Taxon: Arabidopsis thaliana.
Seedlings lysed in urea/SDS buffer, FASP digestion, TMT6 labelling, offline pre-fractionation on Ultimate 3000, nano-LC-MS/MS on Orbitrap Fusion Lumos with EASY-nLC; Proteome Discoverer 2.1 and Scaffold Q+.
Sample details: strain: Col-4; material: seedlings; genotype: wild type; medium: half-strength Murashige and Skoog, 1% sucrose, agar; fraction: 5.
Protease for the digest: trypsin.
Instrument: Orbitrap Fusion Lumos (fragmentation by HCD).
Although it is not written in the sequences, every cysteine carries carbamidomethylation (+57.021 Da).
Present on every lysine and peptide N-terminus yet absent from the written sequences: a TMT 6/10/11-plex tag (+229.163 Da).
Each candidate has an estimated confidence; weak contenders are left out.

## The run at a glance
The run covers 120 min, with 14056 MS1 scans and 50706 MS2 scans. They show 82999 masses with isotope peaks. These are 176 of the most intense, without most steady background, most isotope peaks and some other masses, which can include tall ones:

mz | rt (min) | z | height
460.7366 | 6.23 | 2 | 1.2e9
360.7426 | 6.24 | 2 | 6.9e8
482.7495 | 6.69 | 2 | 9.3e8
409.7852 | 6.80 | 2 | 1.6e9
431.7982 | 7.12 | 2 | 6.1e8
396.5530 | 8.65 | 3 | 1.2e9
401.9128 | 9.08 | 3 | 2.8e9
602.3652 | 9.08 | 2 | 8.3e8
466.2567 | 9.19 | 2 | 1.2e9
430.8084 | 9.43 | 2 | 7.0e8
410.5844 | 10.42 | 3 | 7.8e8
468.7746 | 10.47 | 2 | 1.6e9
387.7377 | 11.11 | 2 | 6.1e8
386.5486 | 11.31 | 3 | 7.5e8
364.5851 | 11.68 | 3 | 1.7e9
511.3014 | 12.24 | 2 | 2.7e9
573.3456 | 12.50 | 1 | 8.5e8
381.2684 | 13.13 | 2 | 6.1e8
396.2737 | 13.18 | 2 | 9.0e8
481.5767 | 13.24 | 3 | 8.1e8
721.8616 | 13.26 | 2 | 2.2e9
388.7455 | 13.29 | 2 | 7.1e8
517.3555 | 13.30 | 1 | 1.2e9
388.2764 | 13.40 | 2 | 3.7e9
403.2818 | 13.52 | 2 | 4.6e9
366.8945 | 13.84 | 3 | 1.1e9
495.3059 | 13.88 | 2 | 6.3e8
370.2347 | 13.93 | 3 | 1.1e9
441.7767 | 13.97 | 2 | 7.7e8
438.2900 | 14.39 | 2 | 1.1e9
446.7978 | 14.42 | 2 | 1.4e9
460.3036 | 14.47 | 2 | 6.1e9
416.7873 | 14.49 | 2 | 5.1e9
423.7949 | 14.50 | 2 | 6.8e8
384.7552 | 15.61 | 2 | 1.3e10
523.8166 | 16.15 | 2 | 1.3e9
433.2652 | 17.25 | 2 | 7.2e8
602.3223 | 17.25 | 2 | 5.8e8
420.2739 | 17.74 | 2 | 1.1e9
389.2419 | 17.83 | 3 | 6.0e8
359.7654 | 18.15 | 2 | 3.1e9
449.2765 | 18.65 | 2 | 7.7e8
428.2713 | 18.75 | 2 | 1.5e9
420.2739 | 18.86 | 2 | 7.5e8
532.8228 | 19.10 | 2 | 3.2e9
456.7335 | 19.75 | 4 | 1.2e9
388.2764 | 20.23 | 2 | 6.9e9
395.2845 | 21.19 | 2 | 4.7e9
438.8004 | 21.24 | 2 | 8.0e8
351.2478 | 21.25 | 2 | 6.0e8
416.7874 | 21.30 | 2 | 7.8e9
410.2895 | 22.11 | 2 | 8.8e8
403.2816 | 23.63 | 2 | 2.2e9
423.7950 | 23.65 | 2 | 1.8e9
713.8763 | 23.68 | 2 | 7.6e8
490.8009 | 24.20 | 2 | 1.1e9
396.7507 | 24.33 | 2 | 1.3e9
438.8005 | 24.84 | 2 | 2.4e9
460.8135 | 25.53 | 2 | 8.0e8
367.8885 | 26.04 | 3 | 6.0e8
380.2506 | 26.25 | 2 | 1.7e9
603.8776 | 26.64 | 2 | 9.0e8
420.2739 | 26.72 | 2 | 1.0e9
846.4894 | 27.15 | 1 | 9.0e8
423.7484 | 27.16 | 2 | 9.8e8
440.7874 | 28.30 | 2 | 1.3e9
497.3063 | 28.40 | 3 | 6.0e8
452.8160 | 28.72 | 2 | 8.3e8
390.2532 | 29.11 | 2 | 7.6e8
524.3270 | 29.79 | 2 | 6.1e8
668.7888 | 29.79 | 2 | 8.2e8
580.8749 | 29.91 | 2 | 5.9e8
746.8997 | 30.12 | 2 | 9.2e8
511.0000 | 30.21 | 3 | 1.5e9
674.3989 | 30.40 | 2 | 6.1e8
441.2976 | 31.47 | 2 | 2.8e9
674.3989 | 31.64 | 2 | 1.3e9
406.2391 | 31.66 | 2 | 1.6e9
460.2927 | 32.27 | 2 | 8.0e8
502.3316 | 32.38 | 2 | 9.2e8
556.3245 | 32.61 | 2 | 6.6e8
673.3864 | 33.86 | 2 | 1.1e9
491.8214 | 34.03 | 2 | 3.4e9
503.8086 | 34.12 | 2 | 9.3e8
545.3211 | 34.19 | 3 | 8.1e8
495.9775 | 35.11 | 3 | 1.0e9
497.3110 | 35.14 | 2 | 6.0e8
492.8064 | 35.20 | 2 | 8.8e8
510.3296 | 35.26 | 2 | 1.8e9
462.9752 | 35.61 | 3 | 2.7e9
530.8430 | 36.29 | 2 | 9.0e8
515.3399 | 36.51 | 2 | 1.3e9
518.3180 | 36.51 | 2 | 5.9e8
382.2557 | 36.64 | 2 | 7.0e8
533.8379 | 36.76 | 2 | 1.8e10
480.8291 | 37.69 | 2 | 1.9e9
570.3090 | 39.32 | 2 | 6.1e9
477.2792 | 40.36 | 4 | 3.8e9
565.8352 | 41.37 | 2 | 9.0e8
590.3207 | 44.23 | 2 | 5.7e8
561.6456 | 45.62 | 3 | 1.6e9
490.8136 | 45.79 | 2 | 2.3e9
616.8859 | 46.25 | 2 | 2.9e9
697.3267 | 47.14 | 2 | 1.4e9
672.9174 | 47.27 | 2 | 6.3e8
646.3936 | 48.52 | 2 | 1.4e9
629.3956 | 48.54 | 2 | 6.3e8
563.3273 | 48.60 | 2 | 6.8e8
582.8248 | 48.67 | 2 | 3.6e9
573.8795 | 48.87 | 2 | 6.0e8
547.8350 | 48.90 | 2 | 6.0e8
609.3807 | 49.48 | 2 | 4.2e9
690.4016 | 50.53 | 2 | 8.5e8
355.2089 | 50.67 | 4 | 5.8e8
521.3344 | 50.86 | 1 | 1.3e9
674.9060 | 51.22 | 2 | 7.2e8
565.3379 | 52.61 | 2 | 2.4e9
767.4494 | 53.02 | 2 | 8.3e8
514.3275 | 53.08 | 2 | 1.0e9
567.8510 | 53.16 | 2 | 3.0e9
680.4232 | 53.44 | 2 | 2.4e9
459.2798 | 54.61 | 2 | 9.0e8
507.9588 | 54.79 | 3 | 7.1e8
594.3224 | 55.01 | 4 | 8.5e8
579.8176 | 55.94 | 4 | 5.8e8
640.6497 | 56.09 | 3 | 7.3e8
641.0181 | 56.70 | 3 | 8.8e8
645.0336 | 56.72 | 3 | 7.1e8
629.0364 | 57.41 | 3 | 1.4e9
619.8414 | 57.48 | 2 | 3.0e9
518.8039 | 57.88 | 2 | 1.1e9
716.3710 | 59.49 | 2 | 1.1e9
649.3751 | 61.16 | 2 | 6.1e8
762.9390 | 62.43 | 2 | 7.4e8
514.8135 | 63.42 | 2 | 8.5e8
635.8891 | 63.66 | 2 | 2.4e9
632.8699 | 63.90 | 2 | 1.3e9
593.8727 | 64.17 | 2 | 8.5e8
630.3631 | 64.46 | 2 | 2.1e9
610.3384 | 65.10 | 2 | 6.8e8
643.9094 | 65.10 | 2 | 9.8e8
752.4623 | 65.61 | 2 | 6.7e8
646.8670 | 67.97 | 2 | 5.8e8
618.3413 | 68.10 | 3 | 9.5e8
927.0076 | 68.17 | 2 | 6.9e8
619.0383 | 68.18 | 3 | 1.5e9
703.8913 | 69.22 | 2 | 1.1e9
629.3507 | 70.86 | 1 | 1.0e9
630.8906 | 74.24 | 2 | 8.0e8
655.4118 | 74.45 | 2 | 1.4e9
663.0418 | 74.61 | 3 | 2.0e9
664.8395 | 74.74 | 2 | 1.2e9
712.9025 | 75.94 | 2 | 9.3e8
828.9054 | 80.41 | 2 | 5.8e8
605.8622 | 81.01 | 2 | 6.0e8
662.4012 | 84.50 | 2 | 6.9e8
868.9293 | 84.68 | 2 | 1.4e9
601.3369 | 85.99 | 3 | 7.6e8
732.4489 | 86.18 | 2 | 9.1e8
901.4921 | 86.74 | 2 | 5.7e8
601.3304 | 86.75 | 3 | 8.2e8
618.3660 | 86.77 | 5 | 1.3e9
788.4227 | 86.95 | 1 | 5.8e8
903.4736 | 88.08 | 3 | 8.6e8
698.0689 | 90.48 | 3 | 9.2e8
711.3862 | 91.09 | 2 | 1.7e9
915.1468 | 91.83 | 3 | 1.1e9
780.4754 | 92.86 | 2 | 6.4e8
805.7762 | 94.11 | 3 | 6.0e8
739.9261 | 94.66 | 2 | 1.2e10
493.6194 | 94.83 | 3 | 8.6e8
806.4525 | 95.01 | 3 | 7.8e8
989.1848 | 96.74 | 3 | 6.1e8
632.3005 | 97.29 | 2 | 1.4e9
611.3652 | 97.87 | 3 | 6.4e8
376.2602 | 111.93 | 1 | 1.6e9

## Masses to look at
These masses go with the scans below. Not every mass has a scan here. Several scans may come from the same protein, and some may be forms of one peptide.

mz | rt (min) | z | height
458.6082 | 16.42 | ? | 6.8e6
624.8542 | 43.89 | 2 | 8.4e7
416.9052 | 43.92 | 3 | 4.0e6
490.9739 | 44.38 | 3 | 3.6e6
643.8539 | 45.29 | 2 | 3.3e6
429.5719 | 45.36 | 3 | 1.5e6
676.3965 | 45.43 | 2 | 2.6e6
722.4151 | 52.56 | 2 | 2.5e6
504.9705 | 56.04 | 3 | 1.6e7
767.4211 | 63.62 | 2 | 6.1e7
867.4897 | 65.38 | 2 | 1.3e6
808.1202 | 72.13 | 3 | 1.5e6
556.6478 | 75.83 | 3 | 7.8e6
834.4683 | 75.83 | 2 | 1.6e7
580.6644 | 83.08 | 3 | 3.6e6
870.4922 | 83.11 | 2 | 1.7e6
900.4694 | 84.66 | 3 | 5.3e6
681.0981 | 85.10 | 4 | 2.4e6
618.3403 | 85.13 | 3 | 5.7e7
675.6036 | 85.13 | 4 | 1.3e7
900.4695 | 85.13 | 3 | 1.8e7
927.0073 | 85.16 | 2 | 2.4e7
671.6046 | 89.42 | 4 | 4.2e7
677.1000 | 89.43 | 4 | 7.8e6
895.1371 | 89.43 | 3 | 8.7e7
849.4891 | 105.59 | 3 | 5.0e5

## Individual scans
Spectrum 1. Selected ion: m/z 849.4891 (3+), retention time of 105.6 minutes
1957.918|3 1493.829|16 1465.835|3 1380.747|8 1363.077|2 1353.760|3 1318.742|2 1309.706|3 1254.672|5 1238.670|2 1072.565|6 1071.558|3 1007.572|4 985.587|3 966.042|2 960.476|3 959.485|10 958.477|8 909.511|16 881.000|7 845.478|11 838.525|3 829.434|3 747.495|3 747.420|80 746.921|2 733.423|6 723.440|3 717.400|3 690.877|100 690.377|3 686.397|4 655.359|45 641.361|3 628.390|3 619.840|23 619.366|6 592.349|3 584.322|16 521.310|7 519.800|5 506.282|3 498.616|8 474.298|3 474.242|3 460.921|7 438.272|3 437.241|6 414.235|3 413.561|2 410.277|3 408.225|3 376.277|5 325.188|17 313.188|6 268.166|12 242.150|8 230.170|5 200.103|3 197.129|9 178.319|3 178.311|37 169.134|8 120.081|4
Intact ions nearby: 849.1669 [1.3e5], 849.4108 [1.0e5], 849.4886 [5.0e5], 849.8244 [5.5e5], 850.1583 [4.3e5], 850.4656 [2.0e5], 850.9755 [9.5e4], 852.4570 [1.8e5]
Likeliest peptide: RPQEVGAAEAAALPVAGLTALQAL (confidence 90%)
Source protein: Chloroplast envelope quinone oxidoreductase homolog (CEQORH, Q9SV68)
What each peak is: {"519.800": "b8^2+", "584.322": "b9^2+ +E", "1238.670": "b10 +A", "619.840": "b10^2+", "1309.706": "b11 +A", "655.359": "b11^2+", "1380.747": "b12 +A", "690.877": "b12^2+", "1493.829": "b13 +L", "747.420": "b13^2+", "845.478": "b15^2+ +PV", "881.000": "b16^2+ +A", "909.511": "b17^2+ +G", "313.188": "y3-18", "1007.572": "b19-18^2+", "1465.835": "a13", "169.134": "internal PV-28", "197.129": "internal PV", "200.103": "internal QA", "242.150": "internal LQ", "268.166": "internal PVA", "325.188": "internal PVAG", "414.235": "internal TALQ", "438.272": "internal PVAGL", "230.170": "intact tag"}

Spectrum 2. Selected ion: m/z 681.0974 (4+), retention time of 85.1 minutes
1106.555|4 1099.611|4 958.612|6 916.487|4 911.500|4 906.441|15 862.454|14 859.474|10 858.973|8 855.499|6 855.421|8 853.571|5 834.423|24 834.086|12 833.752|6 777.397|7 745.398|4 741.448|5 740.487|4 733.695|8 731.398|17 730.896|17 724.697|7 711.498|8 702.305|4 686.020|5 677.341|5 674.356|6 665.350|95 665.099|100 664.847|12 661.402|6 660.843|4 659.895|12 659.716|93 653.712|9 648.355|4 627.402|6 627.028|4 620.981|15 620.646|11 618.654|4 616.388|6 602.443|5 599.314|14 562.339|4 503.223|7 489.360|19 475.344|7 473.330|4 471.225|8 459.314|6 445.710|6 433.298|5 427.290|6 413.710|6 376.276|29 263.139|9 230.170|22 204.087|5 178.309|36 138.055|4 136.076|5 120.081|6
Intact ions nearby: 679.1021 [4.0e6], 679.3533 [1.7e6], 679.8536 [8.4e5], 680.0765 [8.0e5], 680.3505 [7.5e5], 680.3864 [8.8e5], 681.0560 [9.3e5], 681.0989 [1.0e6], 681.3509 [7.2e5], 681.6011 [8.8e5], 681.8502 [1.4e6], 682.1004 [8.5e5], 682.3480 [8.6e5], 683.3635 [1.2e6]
Likeliest peptide: SSVLMDVKPWDDETDM[Oxidation]K with a sodium ion in place of a proton (+21.982 Da) (unlocalised) (confidence 35%)
Source protein: Elongation factor 1-beta 2 (At5g19510, Q9SCX3), if the peptide is right
What each peak is: {"376.276": "y1 +K", "445.710": "y5^2+", "503.223": "y6^2+ +D", "702.305": "y9^2+ +PWD", "620.646": "y11^3+ +VK", "616.388": "b4", "862.454": "b6 +MD", "659.895": "b8^2+ +VK", "858.973": "b11^2+ +PWD", "916.487": "b12^2+ +D", "459.314": "y2-64", "413.710": "y5-64^2+", "471.225": "y6-64^2+", "665.099": "p-64^4+", "230.170": "intact tag", "620.981": "y11^3+ isotope", "665.350": "p-64^4+ isotope", "859.474": "b11^2+ isotope"}

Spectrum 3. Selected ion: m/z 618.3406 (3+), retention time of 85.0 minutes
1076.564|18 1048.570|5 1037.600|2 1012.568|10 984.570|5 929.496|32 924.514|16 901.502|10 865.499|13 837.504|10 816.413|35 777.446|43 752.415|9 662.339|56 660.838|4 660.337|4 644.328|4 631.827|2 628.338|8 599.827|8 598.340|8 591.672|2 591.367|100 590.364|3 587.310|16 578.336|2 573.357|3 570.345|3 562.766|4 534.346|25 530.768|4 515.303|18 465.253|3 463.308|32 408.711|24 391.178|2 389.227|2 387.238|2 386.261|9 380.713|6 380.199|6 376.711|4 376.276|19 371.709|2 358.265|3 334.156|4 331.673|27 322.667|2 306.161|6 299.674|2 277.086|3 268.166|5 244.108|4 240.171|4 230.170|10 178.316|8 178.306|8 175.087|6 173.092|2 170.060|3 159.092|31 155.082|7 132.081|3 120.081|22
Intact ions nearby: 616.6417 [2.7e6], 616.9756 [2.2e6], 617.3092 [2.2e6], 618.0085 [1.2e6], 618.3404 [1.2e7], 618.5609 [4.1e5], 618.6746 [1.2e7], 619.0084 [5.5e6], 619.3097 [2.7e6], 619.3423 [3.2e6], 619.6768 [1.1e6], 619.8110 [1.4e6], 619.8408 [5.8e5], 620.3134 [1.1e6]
Likeliest peptide: GVEM[Oxidation]PGLFWGASK (confidence 99%)
Source protein: Elongation factor 1-beta 2 (At5g19510, Q9SCX3)
What each peak is: {"376.276": "y1 +K", "463.308": "y2 +S", "534.346": "y3 +A", "591.367": "y4 +G", "777.446": "y5 +W", "389.227": "y5^2+", "924.514": "y6 +F", "1037.600": "y7 +L", "386.261": "b2 +GV", "515.303": "b3 +E", "662.339": "b4 +M[Oxidation]", "816.413": "b6 +PG", "929.496": "b7 +L", "1076.564": "b8 +F", "573.357": "y4-18", "380.713": "y5-17^2+", "598.340": "b4-64", "644.328": "b4-18", "752.415": "b6-64", "865.499": "b7-64", "1012.568": "b8-64", "358.265": "a2", "901.502": "a7", "1048.570": "a8", "155.082": "internal PG", "244.108": "internal WG", "268.166": "internal PGL", "277.086": "internal EM[Oxidation]", "306.161": "internal FW-28", "334.156": "internal FW", "391.178": "internal FWG", "120.081": "imm F", "159.092": "imm W", "230.170": "intact tag"}

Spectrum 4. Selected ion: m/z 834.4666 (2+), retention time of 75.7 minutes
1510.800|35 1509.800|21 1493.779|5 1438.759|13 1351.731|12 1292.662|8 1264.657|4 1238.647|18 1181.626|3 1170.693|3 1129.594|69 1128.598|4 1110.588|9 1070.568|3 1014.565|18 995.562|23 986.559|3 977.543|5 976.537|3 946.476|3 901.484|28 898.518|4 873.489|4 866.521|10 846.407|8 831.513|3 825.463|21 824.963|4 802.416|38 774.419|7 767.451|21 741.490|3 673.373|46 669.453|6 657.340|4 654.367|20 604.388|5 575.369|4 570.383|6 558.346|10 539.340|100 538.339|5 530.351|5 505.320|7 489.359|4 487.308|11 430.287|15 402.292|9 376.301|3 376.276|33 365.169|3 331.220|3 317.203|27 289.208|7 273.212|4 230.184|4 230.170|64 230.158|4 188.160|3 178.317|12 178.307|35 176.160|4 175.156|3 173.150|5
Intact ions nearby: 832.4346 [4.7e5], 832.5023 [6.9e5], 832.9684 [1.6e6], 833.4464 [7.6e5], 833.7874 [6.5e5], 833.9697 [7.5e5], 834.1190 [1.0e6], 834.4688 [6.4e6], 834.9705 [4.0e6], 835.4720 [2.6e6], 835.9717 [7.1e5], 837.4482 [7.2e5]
Likeliest peptide: SLGADEVLDYK (confidence 99%)
Source protein: Chloroplast envelope quinone oxidoreductase homolog (CEQORH, Q9SV68)
What each peak is: {"376.276": "y1 +K", "539.340": "y2 +Y", "654.367": "y3 +D", "767.451": "y4 +L", "866.521": "y5 +V", "995.562": "y6 +E", "1110.588": "y7 +D", "1181.626": "y8 +A", "1238.647": "y9 +G", "1351.731": "y10 +L", "317.203": "b1 +S", "430.287": "b2 +L", "487.308": "b3 +G", "558.346": "b4 +A", "673.373": "b5 +D", "802.416": "b6 +E", "901.484": "b7 +V", "1014.565": "b8 +L", "1129.594": "b9 +D", "1292.662": "b10 +Y", "977.543": "y6-18", "289.208": "a1", "402.292": "a2", "530.351": "a4", "774.419": "a6", "873.489": "a7", "1264.657": "a10", "825.463": "p-18^2+", "230.170": "intact tag"}

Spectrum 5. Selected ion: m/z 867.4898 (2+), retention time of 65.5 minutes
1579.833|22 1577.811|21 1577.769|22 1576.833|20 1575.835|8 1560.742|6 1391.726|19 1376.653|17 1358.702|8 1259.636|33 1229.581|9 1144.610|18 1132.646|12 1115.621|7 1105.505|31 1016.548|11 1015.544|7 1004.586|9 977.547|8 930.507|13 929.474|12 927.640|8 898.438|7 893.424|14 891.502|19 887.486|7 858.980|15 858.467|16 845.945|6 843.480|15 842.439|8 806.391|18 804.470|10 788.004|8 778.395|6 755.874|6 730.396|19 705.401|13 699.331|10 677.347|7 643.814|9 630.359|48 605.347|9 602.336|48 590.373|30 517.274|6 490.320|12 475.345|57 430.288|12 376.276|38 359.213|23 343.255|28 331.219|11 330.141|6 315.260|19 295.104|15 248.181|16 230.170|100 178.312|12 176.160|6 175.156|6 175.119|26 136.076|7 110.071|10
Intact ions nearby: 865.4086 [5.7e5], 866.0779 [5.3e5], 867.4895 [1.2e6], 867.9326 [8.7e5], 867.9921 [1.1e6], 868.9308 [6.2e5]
Likeliest peptide: ISGDQLSVDDVK (confidence 99%)
Source protein: Elongation factor 1-beta 2 (At5g19510, Q9SCX3) (or a close relative)
What each peak is: {"376.276": "y1 +K", "475.345": "y2 +V", "590.373": "y3 +D", "705.401": "y4 +D", "804.470": "y5 +V", "891.502": "y6 +S", "1004.586": "y7 +L", "1132.646": "y8 +Q", "1391.726": "y11 +SGD", "343.255": "b1 +I", "430.288": "b2 +S", "602.336": "b4 +GD", "730.396": "b5 +Q", "843.480": "b6 +L", "930.507": "b7 +S", "1144.610": "b9 +VD", "1259.636": "b10 +D", "1358.702": "b11 +V", "1115.621": "y8-17", "315.260": "a1", "858.980": "p-17^2+", "230.170": "intact tag"}

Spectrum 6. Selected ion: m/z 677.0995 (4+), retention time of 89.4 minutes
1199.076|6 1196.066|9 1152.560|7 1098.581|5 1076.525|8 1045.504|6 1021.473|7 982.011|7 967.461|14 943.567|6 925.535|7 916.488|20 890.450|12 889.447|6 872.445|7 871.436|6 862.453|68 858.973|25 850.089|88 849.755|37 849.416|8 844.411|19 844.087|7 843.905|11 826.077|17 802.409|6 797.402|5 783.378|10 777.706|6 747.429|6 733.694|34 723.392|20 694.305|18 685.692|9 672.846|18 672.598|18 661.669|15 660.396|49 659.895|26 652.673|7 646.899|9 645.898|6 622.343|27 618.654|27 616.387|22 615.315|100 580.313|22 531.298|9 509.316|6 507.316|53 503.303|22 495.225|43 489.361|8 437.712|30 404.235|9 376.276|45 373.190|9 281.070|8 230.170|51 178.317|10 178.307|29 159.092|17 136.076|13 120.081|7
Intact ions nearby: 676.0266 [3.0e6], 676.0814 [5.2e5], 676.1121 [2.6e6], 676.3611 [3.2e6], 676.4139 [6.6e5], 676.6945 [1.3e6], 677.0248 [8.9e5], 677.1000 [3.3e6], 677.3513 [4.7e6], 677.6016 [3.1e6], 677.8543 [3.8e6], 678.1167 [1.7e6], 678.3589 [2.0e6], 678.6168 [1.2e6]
Likeliest peptide: SSVLMDVKPWDDETDMK + a sodium ion in place of a proton (+21.982 Da) (site open) (confidence 90%)
Source protein: Elongation factor 1-beta 2 (At5g19510, Q9SCX3)
What each peak is: {"376.276": "y1 +K", "507.316": "y2 +M", "622.343": "y3 +D", "723.392": "y4 +T", "437.712": "y5^2+ +E[Cation:Na]", "495.225": "y6^2+ +D", "694.305": "y9^2+ +PWD", "615.315": "y11^3+ +VK", "1045.504": "y13^2+ +MD", "404.235": "b2 +SS", "503.303": "b3 +V", "616.387": "b4 +L", "747.429": "b5 +M", "862.453": "b6 +D", "659.895": "b8^2+ +VK", "858.973": "b11^2+ +PWD", "916.488": "b12^2+ +D", "672.598": "p-18^4+", "672.846": "p-17^4+", "159.092": "imm W", "230.170": "intact tag"}

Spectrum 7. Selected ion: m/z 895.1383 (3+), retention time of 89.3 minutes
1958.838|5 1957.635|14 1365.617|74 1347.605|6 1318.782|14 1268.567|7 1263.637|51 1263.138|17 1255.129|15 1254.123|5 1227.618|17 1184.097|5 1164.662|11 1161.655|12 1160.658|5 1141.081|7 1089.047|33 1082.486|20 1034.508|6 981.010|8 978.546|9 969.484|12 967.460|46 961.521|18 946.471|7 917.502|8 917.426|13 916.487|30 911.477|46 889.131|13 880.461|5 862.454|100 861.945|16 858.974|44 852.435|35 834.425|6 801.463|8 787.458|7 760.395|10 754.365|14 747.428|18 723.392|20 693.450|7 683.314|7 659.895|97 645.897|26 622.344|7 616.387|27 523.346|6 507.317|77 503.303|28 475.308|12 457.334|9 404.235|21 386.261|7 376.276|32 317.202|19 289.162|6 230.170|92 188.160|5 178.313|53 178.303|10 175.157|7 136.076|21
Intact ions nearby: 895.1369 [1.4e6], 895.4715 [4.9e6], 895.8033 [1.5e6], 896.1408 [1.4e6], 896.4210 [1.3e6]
Relative to scan 6, this peptide measures about 21.98 Da lighter. Recurring here: that scan's b6, b8^2+, b11^2+, b12^2+, y1, y2, y3 and y4. Shifted by that mass, divided by the ion's charge: scan 6's y9^2+ to 683.314, y13^2+ to 1034.508.
Likeliest peptide: SSVLMDVKPWDDETDMK (confidence 99%)
Source protein: Elongation factor 1-beta 2 (At5g19510, Q9SCX3)
What each peak is: {"376.276": "y1 +K", "507.317": "y2 +M", "622.344": "y3 +D", "723.392": "y4 +T", "852.435": "y5 +E", "967.460": "y6 +D", "1082.486": "y7 +D", "1268.567": "y8 +W", "1365.617": "y9 +P", "683.314": "y9^2+", "861.945": "y10^2+ +K", "911.477": "y11^2+ +V", "1034.508": "y13^2+ +MD", "1184.097": "y16^2+ +SVL", "317.202": "b1 +S", "404.235": "b2 +S", "503.303": "b3 +V", "616.387": "b4 +L", "747.428": "b5 +M", "862.454": "b6 +D", "961.521": "b7 +V", "1318.782": "b8 +K", "659.895": "b8^2+", "801.463": "b10^2+ +PW", "858.974": "b11^2+ +D", "916.487": "b12^2+ +D", "981.010": "b13^2+ +E", "1089.047": "b15^2+ +TD", "834.425": "y5-18", "1347.605": "y9-18", "475.308": "a3", "889.131": "p-18^3+", "457.334": "internal VK", "230.170": "intact tag"}

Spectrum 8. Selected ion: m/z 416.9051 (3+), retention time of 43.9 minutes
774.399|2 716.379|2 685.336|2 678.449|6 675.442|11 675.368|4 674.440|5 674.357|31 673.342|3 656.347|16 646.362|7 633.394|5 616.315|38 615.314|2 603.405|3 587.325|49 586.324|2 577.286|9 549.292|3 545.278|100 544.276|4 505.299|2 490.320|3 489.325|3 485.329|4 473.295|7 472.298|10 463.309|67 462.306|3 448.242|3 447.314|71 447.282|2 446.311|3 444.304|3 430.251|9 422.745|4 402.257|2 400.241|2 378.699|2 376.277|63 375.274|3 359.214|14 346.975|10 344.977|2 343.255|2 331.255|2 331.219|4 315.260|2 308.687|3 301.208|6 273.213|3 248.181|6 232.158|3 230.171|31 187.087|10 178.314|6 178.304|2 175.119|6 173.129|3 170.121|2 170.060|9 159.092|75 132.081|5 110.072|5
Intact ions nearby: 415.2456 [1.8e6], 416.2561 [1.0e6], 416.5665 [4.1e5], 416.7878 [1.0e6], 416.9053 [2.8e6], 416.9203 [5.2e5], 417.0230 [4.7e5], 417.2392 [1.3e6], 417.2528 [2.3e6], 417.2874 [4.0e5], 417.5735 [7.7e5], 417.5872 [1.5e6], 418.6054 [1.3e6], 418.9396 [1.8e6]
Likeliest peptide: AEDAWAK (confidence 99%)
Source protein: Chloroplast envelope quinone oxidoreductase homolog (CEQORH, Q9SV68)
What each peak is: {"376.277": "y1 +K", "447.314": "y2 +A", "633.394": "y3 +W", "301.208": "b1 +A", "430.251": "b2 +E", "545.278": "b3 +D", "616.315": "b4 +A", "308.687": "y3-17^2+", "273.213": "a1", "402.257": "a2", "159.092": "imm W", "230.171": "intact tag"}

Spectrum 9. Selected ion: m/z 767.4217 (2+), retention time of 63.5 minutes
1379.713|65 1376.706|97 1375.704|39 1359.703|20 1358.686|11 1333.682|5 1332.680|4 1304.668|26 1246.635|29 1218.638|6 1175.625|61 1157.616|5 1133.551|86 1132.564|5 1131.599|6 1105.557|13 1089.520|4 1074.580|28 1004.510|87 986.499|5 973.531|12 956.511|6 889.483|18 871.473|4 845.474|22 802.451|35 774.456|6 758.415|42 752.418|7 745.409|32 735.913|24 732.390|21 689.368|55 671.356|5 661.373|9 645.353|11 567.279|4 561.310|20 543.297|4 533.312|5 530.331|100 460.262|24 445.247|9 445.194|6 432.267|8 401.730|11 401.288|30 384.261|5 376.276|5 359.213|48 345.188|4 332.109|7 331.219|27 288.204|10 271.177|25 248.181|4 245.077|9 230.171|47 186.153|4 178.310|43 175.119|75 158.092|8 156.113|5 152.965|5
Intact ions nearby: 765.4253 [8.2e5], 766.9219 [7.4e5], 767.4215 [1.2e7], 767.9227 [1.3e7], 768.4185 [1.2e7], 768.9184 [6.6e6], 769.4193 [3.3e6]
Likeliest peptide: ETTQLSDEILR (confidence 99%)
Source protein: Eukaryotic translation initiation factor isoform 4G-1 (EIF(ISO)4G1, Q93ZT6)
What each peak is: {"175.119": "y1 +R", "288.204": "y2 +L", "401.288": "y3 +I", "530.331": "y4 +E", "645.353": "y5 +D", "732.390": "y6 +S", "845.474": "y7 +L", "973.531": "y8 +Q", "1074.580": "y9 +T", "1175.625": "y10 +T", "359.213": "b1 +E", "460.262": "b2 +T", "561.310": "b3 +T", "689.368": "b4 +Q", "802.451": "b5 +L", "889.483": "b6 +S", "1004.510": "b7 +D", "1133.551": "b8 +E", "1246.635": "b9 +I", "158.092": "y1-17", "271.177": "y2-17", "384.261": "y3-17", "956.511": "y8-17", "1157.616": "y10-18", "543.297": "b3-18", "671.356": "b4-18", "871.473": "b6-18", "986.499": "b7-18", "331.219": "a1", "432.267": "a2", "533.312": "a3", "661.373": "a4", "774.456": "a5", "1105.557": "a8", "1218.638": "a9", "758.415": "p-18^2+", "245.077": "internal DE", "332.109": "internal SDE", "445.194": "internal LSDE", "230.171": "intact tag"}

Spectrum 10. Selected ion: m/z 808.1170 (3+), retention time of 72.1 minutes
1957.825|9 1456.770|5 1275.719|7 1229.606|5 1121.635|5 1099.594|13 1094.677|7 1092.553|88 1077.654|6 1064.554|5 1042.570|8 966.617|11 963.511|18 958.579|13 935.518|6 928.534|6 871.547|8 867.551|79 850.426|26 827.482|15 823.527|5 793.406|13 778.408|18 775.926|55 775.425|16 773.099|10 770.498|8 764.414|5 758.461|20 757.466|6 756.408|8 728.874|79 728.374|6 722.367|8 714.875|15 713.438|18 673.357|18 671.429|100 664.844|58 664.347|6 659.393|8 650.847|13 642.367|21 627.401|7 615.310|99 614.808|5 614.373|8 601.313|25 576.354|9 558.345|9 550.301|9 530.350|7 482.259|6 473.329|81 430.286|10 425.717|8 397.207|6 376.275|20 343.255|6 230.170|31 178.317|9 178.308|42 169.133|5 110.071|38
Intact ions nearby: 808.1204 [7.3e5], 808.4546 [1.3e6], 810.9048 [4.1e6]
Likeliest peptide: SYGGGAAGLEHVQVPVPTPK (confidence 90%)
Source protein: Chloroplast envelope quinone oxidoreductase homolog (CEQORH, Q9SV68)
What each peak is: {"376.275": "y1 +K", "473.329": "y2 +P", "671.429": "y4 +PT", "770.498": "y5 +V", "867.551": "y6 +P", "966.617": "y7 +V", "1094.677": "y8 +Q", "722.367": "b6", "793.406": "b7 +A", "850.426": "b8 +G", "963.511": "b9 +L", "1092.553": "b10 +E", "1229.606": "b11 +H", "615.310": "b11^2+", "664.844": "b12^2+ +V", "728.874": "b13^2+ +Q", "778.408": "b14^2+ +V", "1077.654": "y8-17", "935.518": "a9", "1064.554": "a10", "110.071": "imm H", "230.170": "intact tag"}

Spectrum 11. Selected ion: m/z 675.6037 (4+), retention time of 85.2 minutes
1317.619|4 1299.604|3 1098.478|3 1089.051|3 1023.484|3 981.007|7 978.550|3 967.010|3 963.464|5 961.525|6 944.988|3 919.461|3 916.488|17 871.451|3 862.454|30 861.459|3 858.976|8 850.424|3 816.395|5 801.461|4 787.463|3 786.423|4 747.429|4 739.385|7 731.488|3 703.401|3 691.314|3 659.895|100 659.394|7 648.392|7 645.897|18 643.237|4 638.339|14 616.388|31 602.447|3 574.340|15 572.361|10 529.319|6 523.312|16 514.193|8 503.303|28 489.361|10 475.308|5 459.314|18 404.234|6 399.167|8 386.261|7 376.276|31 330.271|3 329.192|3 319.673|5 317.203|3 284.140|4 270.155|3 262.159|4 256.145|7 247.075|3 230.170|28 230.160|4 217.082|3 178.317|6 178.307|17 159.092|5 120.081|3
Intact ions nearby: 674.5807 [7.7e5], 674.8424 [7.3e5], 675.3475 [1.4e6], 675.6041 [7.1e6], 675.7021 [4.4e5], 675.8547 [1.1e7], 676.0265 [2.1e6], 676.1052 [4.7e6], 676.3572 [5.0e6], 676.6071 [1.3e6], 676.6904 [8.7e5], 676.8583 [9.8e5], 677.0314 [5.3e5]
Relative to scan 7, the neutral mass is about 15.99 Da heavier. The peaks in common include that scan's b7, b8^2+, b10^2+, b11^2+, b12^2+, b13^2+, b15^2+ and y1. Moved by the same mass, divided by the ion's charge: scan 7's y2 to 523.312, y3 to 638.339, y4 to 739.385, y7 to 1098.478, y9^2+ to 691.314.
Likeliest peptide: SSVLMDVKPWDDETDM[Oxidation]K (confidence 99%)
Source protein: Elongation factor 1-beta 2 (At5g19510, Q9SCX3)
What each peak is: {"376.276": "y1 +K", "523.312": "y2 +M[Oxidation]", "262.159": "y2^2+", "638.339": "y3 +D", "319.673": "y3^2+", "739.385": "y4 +T", "1098.478": "y7 +DDE", "691.314": "y9^2+ +PW", "317.203": "b1 +S", "404.234": "b2 +S", "503.303": "b3 +V", "616.388": "b4 +L", "747.429": "b5 +M", "862.454": "b6 +D", "961.525": "b7 +V", "659.895": "b8^2+ +K", "801.461": "b10^2+ +PW", "858.976": "b11^2+ +D", "916.488": "b12^2+ +D", "981.007": "b13^2+ +E", "1089.051": "b15^2+ +TD", "459.314": "y2-64", "230.160": "y2-64^2+", "574.340": "y3-64", "850.424": "y5-18", "919.461": "y6-64", "1317.619": "y9-64", "475.308": "a3", "217.082": "internal TD", "247.075": "internal MD", "256.145": "internal PW-28", "284.140": "internal PW", "399.167": "internal PWD", "514.193": "internal PWDD", "572.361": "internal DVK", "643.237": "internal PWDDE", "703.401": "internal MDVK", "159.092": "imm W", "230.170": "intact tag"}
Probable co-eluting peptide: DLQDDFM[Oxidation]GGAEIIK, charge 3, m/z 676.03; its peaks: y2 489.361, y3 602.447, y4 731.488, b5 816.395, b6 963.464

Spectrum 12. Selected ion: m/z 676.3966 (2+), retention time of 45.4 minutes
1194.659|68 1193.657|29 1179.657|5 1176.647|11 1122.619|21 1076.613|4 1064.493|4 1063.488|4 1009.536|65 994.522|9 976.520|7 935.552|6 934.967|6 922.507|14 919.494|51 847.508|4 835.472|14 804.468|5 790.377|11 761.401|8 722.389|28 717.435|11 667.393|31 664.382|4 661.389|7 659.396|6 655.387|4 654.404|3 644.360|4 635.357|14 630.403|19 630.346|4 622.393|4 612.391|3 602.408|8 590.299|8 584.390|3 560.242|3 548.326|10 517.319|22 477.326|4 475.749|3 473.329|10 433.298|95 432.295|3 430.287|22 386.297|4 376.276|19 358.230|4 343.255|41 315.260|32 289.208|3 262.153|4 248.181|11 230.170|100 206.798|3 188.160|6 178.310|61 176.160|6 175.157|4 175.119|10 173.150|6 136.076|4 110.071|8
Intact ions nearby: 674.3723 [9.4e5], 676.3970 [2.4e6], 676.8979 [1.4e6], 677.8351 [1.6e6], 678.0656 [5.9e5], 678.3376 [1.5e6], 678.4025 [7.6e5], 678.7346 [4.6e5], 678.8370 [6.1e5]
Likeliest peptide: ISSLSSDGK (confidence 99%)
Source protein: hypothetical protein (AT9943_LOCUS22881, A0A7G2FIB1)
What each peak is: {"376.276": "y1 +K", "433.298": "y2 +G", "548.326": "y3 +D", "635.357": "y4 +S", "722.389": "y5 +S", "835.472": "y6 +L", "922.507": "y7 +S", "1009.536": "y8 +S", "343.255": "b1 +I", "430.287": "b2 +S", "517.319": "b3 +S", "630.403": "b4 +L", "717.435": "b5 +S", "804.468": "b6 +S", "919.494": "b7 +D", "976.520": "b8 +G", "612.391": "b4-18", "315.260": "a1", "602.408": "a4", "667.393": "p-18^2+", "230.170": "intact tag"}

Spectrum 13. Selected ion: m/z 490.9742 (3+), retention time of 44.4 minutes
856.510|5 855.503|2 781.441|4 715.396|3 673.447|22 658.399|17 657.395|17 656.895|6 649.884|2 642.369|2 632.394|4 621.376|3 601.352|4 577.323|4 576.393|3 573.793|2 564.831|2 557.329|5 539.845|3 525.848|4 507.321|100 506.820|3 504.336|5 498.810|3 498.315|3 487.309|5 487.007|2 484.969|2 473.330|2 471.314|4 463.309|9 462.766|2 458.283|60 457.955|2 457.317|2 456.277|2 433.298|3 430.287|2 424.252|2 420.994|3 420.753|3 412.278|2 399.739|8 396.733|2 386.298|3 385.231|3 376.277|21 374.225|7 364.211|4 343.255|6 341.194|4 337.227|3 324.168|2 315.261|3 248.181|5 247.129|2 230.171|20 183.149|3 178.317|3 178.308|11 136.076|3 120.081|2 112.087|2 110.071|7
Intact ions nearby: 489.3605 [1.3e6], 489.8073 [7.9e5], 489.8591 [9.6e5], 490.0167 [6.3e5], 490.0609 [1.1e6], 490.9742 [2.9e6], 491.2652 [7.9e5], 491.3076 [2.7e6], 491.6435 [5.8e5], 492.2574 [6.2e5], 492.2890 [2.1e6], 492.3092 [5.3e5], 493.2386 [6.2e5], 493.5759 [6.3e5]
Likeliest peptide: LDPSRPLSK (confidence 99%)
Source protein: Small ribosomal subunit protein uS17c (AN1_LOCUS4058, A0A654EH23)
What each peak is: {"376.277": "y1 +K", "463.309": "y2 +S", "576.393": "y3 +L", "673.447": "y4 +P", "337.227": "y4^2+", "507.321": "y7^2+ +PSR", "564.831": "y8^2+ +D", "343.255": "b1 +L", "458.283": "b2 +D", "642.369": "b4 +PS", "399.739": "b5^2+ +R", "498.315": "y7-18^2+", "498.810": "y7-17^2+", "781.441": "b5-17", "315.261": "a1", "430.287": "a2", "484.969": "p-18^3+", "341.194": "internal PSR", "112.087": "imm R-17", "230.171": "intact tag"}

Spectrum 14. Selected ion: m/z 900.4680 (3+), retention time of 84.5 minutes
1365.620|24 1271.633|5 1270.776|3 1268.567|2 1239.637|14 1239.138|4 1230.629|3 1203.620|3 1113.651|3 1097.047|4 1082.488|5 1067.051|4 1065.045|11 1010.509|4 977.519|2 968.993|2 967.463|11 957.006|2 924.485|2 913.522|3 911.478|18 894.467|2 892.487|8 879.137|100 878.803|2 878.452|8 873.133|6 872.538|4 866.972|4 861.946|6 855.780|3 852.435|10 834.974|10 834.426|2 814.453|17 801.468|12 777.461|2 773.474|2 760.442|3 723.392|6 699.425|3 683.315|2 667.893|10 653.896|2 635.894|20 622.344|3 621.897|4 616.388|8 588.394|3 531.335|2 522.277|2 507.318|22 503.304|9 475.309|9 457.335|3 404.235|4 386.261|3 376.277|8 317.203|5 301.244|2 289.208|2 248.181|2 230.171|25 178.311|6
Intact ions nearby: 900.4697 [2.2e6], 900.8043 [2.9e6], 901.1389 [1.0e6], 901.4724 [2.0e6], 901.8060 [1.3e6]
The same neutral mass as scan 11, in a different charge state. A modification may sit on another residue here, which would move the fragments between the two sites. Shared peaks include scan 11's b1, b2, b3, b4 and y1.
Likeliest peptide: SSVLM[Oxidation]DVKPWDDETDMK (confidence 99%)
Source protein: Elongation factor 1-beta 2 (At5g19510, Q9SCX3)
What each peak is: {"376.277": "y1 +K", "507.318": "y2 +M", "622.344": "y3 +D", "723.392": "y4 +T", "852.435": "y5 +E", "967.463": "y6 +D", "1082.488": "y7 +D", "1268.567": "y8 +W", "1365.620": "y9 +P", "683.315": "y9^2+", "861.946": "y10^2+ +K", "911.478": "y11^2+ +V", "968.993": "y12^2+ +D", "317.203": "b1 +S", "404.235": "b2 +S", "503.304": "b3 +V", "616.388": "b4 +L", "878.452": "b6 +M[Oxidation]D", "977.519": "b7 +V", "667.893": "b8^2+ +K", "866.972": "b11^2+ +PWD", "924.485": "b12^2+ +D", "1097.047": "b15^2+ +ETD", "834.426": "y5-18", "699.425": "b5-64", "814.453": "b6-64", "913.522": "b7-64", "1270.776": "b8-64", "289.208": "a1", "475.309": "a3", "588.394": "a4", "879.137": "p-64^3+", "894.467": "p-18^3+", "230.171": "intact tag"}

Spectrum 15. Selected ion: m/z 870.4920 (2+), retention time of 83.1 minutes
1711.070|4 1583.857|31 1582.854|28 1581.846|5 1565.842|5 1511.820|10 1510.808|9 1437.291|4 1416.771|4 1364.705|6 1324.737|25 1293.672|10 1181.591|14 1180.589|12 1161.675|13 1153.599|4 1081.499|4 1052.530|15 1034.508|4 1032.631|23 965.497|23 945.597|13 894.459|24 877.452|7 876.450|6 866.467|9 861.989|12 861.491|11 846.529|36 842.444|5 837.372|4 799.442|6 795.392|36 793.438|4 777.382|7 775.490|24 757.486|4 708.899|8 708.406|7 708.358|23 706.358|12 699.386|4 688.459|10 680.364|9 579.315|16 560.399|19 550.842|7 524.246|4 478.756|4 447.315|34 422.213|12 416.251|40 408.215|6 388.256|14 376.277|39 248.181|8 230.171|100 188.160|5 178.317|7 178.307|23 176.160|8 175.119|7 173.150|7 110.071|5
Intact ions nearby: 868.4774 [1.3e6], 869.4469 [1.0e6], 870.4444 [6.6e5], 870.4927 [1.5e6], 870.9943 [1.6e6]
Likeliest peptide: WYESVASQLAK (confidence 99%)
Source protein: Elongation factor 1-beta 2 (At5g19510, Q9SCX3)
What each peak is: {"376.277": "y1 +K", "447.315": "y2 +A", "560.399": "y3 +L", "688.459": "y4 +Q", "775.490": "y5 +S", "846.529": "y6 +A", "945.597": "y7 +V", "1032.631": "y8 +S", "1161.675": "y9 +E", "1324.737": "y10 +Y", "416.251": "b1 +W", "579.315": "b2 +Y", "708.358": "b3 +E", "795.392": "b4 +S", "894.459": "b5 +V", "965.497": "b6 +A", "1052.530": "b7 +S", "1180.589": "b8 +Q", "1293.672": "b9 +L", "1364.705": "b10 +A", "757.486": "y5-18", "777.382": "b4-18", "876.450": "b5-18", "388.256": "a1", "680.364": "a3", "866.467": "a5", "861.491": "p-18^2+", "861.989": "p-17^2+", "230.171": "intact tag", "1181.591": "b8 isotope"}

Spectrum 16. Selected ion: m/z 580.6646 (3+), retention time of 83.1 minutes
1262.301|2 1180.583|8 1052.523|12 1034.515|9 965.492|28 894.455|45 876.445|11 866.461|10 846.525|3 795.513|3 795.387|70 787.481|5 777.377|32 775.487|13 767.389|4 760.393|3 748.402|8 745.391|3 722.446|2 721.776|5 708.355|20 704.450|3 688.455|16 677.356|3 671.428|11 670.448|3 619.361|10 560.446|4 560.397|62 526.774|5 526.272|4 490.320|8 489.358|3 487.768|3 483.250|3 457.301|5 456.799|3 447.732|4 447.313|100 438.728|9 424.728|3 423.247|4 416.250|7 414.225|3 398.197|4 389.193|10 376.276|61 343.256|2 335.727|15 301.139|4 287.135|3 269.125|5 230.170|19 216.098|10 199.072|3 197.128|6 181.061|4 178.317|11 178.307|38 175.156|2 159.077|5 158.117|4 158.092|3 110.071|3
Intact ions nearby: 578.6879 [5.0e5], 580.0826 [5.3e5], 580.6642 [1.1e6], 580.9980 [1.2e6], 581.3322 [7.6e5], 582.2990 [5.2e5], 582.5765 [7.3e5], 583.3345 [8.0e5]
The same neutral mass as scan 15, at another charge and at about the same time. Recurring here: that scan's b7, b8, y1, y2, y3, y4, y5 and y6.
Likeliest peptide: WYESVASQLAK (confidence 99%)
Source protein: Elongation factor 1-beta 2 (At5g19510, Q9SCX3)
What each peak is: {"376.276": "y1 +K", "447.313": "y2 +A", "560.397": "y3 +L", "688.455": "y4 +Q", "775.487": "y5 +S", "846.525": "y6 +A", "416.250": "b1 +W", "708.355": "b3 +YE", "795.387": "b4 +S", "894.455": "b5 +V", "965.492": "b6 +A", "1052.523": "b7 +S", "1180.583": "b8 +Q", "670.448": "y4-18", "671.428": "y4-17", "777.377": "b4-18", "876.445": "b5-18", "1034.515": "b7-18", "767.389": "a4", "866.461": "a5", "159.077": "internal AS", "216.098": "internal SQ", "269.125": "internal ASQ-18", "287.135": "internal ASQ", "230.170": "intact tag"}

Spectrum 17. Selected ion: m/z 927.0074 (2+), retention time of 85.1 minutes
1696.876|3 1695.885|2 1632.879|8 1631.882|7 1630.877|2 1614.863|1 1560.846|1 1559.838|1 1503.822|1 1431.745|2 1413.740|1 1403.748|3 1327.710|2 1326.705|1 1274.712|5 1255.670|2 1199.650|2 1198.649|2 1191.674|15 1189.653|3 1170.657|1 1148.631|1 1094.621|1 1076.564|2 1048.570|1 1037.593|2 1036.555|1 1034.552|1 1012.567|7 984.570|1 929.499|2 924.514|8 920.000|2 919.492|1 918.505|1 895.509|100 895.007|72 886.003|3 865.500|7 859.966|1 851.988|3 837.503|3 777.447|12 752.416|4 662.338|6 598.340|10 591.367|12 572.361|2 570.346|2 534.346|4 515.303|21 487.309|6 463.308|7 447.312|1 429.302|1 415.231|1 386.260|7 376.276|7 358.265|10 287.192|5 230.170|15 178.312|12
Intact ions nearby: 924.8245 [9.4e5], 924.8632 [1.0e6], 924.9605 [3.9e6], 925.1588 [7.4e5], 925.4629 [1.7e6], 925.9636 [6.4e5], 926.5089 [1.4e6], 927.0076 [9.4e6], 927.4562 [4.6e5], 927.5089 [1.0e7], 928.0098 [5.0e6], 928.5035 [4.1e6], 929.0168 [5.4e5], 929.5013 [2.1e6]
The same neutral mass as scan 3, in a different charge state and at about the same time. Recurring here: that scan's b8, y1, y2, y3, y4, y5, y6 and y7.
Likeliest peptide: GVEM[Oxidation]PGLFWGASK (confidence 99%)
Source protein: Elongation factor 1-beta 2 (At5g19510, Q9SCX3)
What each peak is: {"376.276": "y1 +K", "463.308": "y2 +S", "534.346": "y3 +A", "591.367": "y4 +G", "777.447": "y5 +W", "924.514": "y6 +F", "1037.593": "y7 +L", "1094.621": "y8 +G", "1191.674": "y9 +P", "287.192": "b1 +G", "386.260": "b2 +V", "515.303": "b3 +E", "662.338": "b4 +M[Oxidation]", "929.499": "b7 +PGL", "1076.564": "b8 +F", "1274.712": "y10-64", "1403.748": "y11-64", "598.340": "b4-64", "752.416": "b6-64", "865.500": "b7-64", "1012.567": "b8-64", "1198.649": "b9-64", "1255.670": "b10-64", "1326.705": "b11-64", "1413.740": "b12-64", "358.265": "a2", "487.309": "a3", "1048.570": "a8", "895.007": "p-64^2+", "415.231": "internal PGLF", "230.170": "intact tag", "895.509": "p-64^2+ isotope", "1199.650": "b9-64 isotope", "1327.710": "b11-64 isotope"}

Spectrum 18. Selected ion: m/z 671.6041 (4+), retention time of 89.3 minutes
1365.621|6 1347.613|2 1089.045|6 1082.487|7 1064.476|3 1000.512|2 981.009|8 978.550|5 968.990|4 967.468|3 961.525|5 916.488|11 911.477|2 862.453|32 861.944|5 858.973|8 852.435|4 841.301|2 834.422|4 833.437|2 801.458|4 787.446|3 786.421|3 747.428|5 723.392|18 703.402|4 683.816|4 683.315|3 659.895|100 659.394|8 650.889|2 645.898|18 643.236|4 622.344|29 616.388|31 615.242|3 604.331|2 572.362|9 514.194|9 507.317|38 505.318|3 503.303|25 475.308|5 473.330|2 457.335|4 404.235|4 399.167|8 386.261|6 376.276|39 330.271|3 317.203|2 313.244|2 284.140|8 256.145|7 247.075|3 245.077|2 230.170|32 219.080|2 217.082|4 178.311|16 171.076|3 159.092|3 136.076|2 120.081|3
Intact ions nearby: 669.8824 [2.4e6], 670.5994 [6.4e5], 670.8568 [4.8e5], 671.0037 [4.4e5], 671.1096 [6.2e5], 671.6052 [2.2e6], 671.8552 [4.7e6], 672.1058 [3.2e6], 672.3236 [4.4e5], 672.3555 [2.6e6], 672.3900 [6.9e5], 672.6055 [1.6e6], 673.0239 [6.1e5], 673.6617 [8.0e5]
Same neutral mass as scan 7, in a different charge state and at about the same time. Shared peaks include that scan's y4, y5, y6, y7, y9, y9^2+, y10^2+ and y11^2+.
Likeliest peptide: SSVLMDVKPWDDETDMK (confidence 99%)
Source protein: Elongation factor 1-beta 2 (At5g19510, Q9SCX3)
What each peak is: {"376.276": "y1 +K", "507.317": "y2 +M", "622.344": "y3 +D", "723.392": "y4 +T", "852.435": "y5 +E", "967.468": "y6 +D", "1082.487": "y7 +D", "1365.621": "y9 +PW", "683.315": "y9^2+", "861.944": "y10^2+ +K", "911.477": "y11^2+ +V", "968.990": "y12^2+ +D", "317.203": "b1 +S", "404.235": "b2 +S", "503.303": "b3 +V", "616.388": "b4 +L", "747.428": "b5 +M", "862.453": "b6 +D", "961.525": "b7 +V", "659.895": "b8^2+ +K", "801.458": "b10^2+ +PW", "858.973": "b11^2+ +D", "916.488": "b12^2+ +D", "981.009": "b13^2+ +E", "1089.045": "b15^2+ +TD", "604.331": "y3-18", "834.422": "y5-18", "1064.476": "y7-18", "1347.613": "y9-18", "650.889": "b8-18^2+", "475.308": "a3", "217.082": "internal TD", "219.080": "internal MD-28", "245.077": "internal DE", "247.075": "internal MD", "256.145": "internal PW-28", "284.140": "internal PW", "399.167": "internal PWD", "457.335": "internal VK", "514.194": "internal PWDD", "572.362": "internal DVK", "643.236": "internal PWDDE", "703.402": "internal MDVK", "159.092": "imm W", "230.170": "intact tag", "683.816": "y9^2+ isotope"}

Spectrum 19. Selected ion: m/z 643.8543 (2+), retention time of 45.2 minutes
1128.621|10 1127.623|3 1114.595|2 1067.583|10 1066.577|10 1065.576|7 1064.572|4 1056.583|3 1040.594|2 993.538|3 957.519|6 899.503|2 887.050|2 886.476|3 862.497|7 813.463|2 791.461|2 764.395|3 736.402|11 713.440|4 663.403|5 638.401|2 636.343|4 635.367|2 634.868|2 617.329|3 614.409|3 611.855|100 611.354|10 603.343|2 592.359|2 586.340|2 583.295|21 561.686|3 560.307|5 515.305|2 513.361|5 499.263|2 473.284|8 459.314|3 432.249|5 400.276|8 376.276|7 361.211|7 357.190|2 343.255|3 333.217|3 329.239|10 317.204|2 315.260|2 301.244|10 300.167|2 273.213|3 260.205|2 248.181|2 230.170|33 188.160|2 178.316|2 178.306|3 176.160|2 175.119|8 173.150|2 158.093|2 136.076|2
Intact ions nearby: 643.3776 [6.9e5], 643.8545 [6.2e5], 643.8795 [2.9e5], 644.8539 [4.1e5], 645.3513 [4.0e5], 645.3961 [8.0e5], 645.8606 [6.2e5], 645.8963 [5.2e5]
Likeliest peptide: MAQGFM[Oxidation]K (confidence 85%)
Source protein: Nodulin-related protein 1 (NRP1, Q9ZQ80)
What each peak is: {"376.276": "y1 +K", "361.211": "b1 +M", "432.249": "b2 +A", "560.307": "b3 +Q", "617.329": "b4 +G", "764.395": "b5 +F", "459.314": "y2-64", "663.403": "y4-64", "791.461": "y5-64", "862.497": "y6-64", "333.217": "a1", "736.402": "a5", "611.855": "p-64^2+", "230.170": "intact tag"}

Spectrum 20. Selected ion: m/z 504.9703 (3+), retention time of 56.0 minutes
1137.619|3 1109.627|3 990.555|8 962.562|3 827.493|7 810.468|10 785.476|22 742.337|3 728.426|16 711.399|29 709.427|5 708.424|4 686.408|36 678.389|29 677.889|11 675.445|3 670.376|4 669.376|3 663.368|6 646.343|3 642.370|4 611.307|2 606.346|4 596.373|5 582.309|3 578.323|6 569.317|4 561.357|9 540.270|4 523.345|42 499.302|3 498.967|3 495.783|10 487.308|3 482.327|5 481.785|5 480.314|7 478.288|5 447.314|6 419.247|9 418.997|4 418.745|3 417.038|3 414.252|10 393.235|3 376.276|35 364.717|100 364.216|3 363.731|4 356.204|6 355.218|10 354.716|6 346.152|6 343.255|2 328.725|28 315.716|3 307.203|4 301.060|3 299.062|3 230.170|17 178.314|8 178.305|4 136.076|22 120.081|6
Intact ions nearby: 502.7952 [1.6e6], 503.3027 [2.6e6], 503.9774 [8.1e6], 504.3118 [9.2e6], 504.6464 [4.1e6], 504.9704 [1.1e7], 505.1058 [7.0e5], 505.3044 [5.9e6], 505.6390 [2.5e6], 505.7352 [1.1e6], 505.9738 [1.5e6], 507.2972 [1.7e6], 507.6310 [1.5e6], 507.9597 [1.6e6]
Likeliest peptide: RINDVYFK (confidence 99%)
Source protein: Eukaryotic translation initiation factor isoform 4G-1 (EIF(ISO)4G1, Q93ZT6)
What each peak is: {"376.276": "y1 +K", "523.345": "y2 +F", "686.408": "y3 +Y", "785.476": "y4 +V", "307.203": "b3^2+ +RIN", "728.426": "b4 +D", "364.717": "b4^2+", "827.493": "b5 +V", "414.252": "b5^2+", "990.555": "b6 +Y", "495.783": "b6^2+", "1137.619": "b7 +F", "569.317": "b7^2+", "669.376": "y3-17", "1109.627": "y7-18", "482.327": "b2-17", "596.373": "b3-17", "711.399": "b4-17", "356.204": "b4-17^2+", "810.468": "b5-17", "962.562": "a6", "498.967": "p-18^3+", "120.081": "imm F", "136.076": "imm Y", "230.170": "intact tag", "499.302": "p-18^3+ isotope"}

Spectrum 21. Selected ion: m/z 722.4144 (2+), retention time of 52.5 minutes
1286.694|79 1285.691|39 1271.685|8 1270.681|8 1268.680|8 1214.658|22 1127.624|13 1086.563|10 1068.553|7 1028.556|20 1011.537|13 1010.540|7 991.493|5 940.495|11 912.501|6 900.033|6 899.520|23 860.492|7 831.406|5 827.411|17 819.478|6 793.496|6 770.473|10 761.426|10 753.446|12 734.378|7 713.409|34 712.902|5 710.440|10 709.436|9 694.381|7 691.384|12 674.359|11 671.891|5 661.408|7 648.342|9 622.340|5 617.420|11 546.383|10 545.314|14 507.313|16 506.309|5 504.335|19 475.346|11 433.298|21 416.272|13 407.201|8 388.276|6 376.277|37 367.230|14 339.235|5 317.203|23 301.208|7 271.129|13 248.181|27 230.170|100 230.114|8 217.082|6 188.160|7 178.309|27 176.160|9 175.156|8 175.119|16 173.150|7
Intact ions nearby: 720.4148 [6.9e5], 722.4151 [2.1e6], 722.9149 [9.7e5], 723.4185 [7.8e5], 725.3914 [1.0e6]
Likeliest peptide: SVEEH[Oxidation]LAGK (confidence 90%)
Source protein: Elongation factor 1-beta 2 (At5g19510, Q9SCX3)
What each peak is: {"376.277": "y1 +K", "433.298": "y2 +G", "504.335": "y3 +A", "617.420": "y4 +L", "770.473": "y5 +H[Oxidation]", "899.520": "y6 +E", "1028.556": "y7 +E", "1127.624": "y8 +V", "317.203": "b1 +S", "416.272": "b2 +V", "545.314": "b3 +E", "674.359": "b4 +E", "827.411": "b5 +H[Oxidation]", "940.495": "b6 +L", "1011.537": "b7 +A", "1068.553": "b8 +G", "753.446": "y5-17", "1010.540": "y7-18", "388.276": "a2", "912.501": "a6", "713.409": "p-18^2+", "230.170": "intact tag"}

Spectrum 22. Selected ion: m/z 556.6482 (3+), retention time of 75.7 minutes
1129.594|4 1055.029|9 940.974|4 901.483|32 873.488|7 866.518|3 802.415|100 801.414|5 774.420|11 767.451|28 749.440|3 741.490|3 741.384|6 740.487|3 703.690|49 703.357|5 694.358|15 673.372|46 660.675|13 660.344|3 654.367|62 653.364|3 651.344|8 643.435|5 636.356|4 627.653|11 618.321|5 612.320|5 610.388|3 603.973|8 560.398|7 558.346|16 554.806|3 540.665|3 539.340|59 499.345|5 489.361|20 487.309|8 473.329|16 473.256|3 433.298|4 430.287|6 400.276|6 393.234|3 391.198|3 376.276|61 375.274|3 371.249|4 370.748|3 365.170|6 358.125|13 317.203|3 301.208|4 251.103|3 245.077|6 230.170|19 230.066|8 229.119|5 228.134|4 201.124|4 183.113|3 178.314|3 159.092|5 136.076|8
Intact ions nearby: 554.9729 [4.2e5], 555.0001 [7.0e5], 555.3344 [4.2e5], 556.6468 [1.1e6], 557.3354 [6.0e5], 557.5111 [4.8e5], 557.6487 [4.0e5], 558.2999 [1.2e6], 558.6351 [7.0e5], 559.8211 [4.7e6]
The same neutral mass as scan 4, in a different charge state and at about the same time. Shared peaks include that scan's b6, b7, b9, y1, y2, y3, y4 and y5.
Likeliest peptide: SLGADEVLDYK (confidence 99%)
Source protein: Chloroplast envelope quinone oxidoreductase homolog (CEQORH, Q9SV68)
What each peak is: {"376.276": "y1 +K", "539.340": "y2 +Y", "654.367": "y3 +D", "767.451": "y4 +L", "866.518": "y5 +V", "317.203": "b1 +S", "430.287": "b2 +L", "487.309": "b3 +G", "558.346": "b4 +A", "673.372": "b5 +D", "802.415": "b6 +E", "901.483": "b7 +V", "1129.594": "b9 +LD", "636.356": "y3-18", "749.440": "y4-18", "774.420": "a6", "873.488": "a7", "201.124": "internal EV-28", "229.119": "internal EV", "245.077": "internal DE", "136.076": "imm Y", "230.170": "intact tag"}

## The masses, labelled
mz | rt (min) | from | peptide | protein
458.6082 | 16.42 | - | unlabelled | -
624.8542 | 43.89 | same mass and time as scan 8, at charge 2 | AEDAWAK | CEQORH
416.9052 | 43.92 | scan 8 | AEDAWAK | CEQORH
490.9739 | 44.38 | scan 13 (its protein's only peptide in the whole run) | LDPSRPLSK | Small ribosomal subunit protein uS17c (A0A654EH23) (rests on one peptide)
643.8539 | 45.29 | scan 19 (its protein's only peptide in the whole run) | MAQGFM[Oxidation]K | NRP1 (rests on one peptide)
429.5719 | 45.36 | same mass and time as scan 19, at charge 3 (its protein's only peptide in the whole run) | MAQGFM[Oxidation]K | NRP1 (rests on one peptide)
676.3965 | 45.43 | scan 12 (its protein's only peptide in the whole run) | ISSLSSDGK | hypothetical protein (A0A7G2FIB1) (rests on one peptide)
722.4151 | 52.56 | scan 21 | SVEEH[Oxidation]LAGK | At5g19510
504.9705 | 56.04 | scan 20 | RINDVYFK | EIF(ISO)4G1
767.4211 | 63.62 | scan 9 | ETTQLSDEILR | EIF(ISO)4G1
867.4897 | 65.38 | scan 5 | ISGDQLSVDDVK | At5g19510 (or a close relative)
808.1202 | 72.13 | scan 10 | SYGGGAAGLEHVQVPVPTPK | CEQORH
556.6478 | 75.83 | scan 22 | SLGADEVLDYK | CEQORH
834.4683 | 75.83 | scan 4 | SLGADEVLDYK | CEQORH
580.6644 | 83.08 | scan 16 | WYESVASQLAK | At5g19510
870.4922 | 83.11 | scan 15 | WYESVASQLAK | At5g19510
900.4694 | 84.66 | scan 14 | SSVLM[Oxidation]DVKPWDDETDMK | At5g19510
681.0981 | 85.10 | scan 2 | SSVLMDVKPWDDETDM[Oxidation]K and a sodium ion in place of a proton (+21.982 Da), position not fixed by the fragments (only a guess) | At5g19510, if the peptide is right
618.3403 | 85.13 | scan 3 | GVEM[Oxidation]PGLFWGASK | At5g19510
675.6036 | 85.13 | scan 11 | SSVLMDVKPWDDETDM[Oxidation]K | At5g19510
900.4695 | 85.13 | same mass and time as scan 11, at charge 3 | SSVLMDVKPWDDETDM[Oxidation]K | At5g19510
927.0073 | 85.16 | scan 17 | GVEM[Oxidation]PGLFWGASK | At5g19510
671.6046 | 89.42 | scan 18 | SSVLMDVKPWDDETDMK | At5g19510
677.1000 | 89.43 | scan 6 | SSVLMDVKPWDDETDMK with a sodium ion in place of a proton (+21.982 Da) (unlocalised) | At5g19510
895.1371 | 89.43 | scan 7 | SSVLMDVKPWDDETDMK | At5g19510
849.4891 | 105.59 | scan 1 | RPQEVGAAEAAALPVAGLTALQAL | CEQORH

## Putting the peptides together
- Scans 1, 4, 8, 10 and 22: 4 peptides of Chloroplast envelope quinone oxidoreductase homolog (CEQORH, Q9SV68). These scans cover residues 13-32, 119-142, 197-207 and 309-315 of its 329 residues.
- Scans 3, 5, 6, 7, 11, 14, 15, 16, 17, 18 and 21: 5 peptides of Elongation factor 1-beta 2 (At5g19510, Q9SCX3). These scans cover residues 16-24, 27-38, 57-67, 136-152 and 160-172 of its 224 residues. 1 of the peptides could also come from a close relative. Scan 2 may belong here too.
- Scans 9 and 20: 2 peptides of Eukaryotic translation initiation factor isoform 4G-1 (EIF(ISO)4G1, Q93ZT6). These scans cover residues 82-92 and 405-412 of its 780 residues.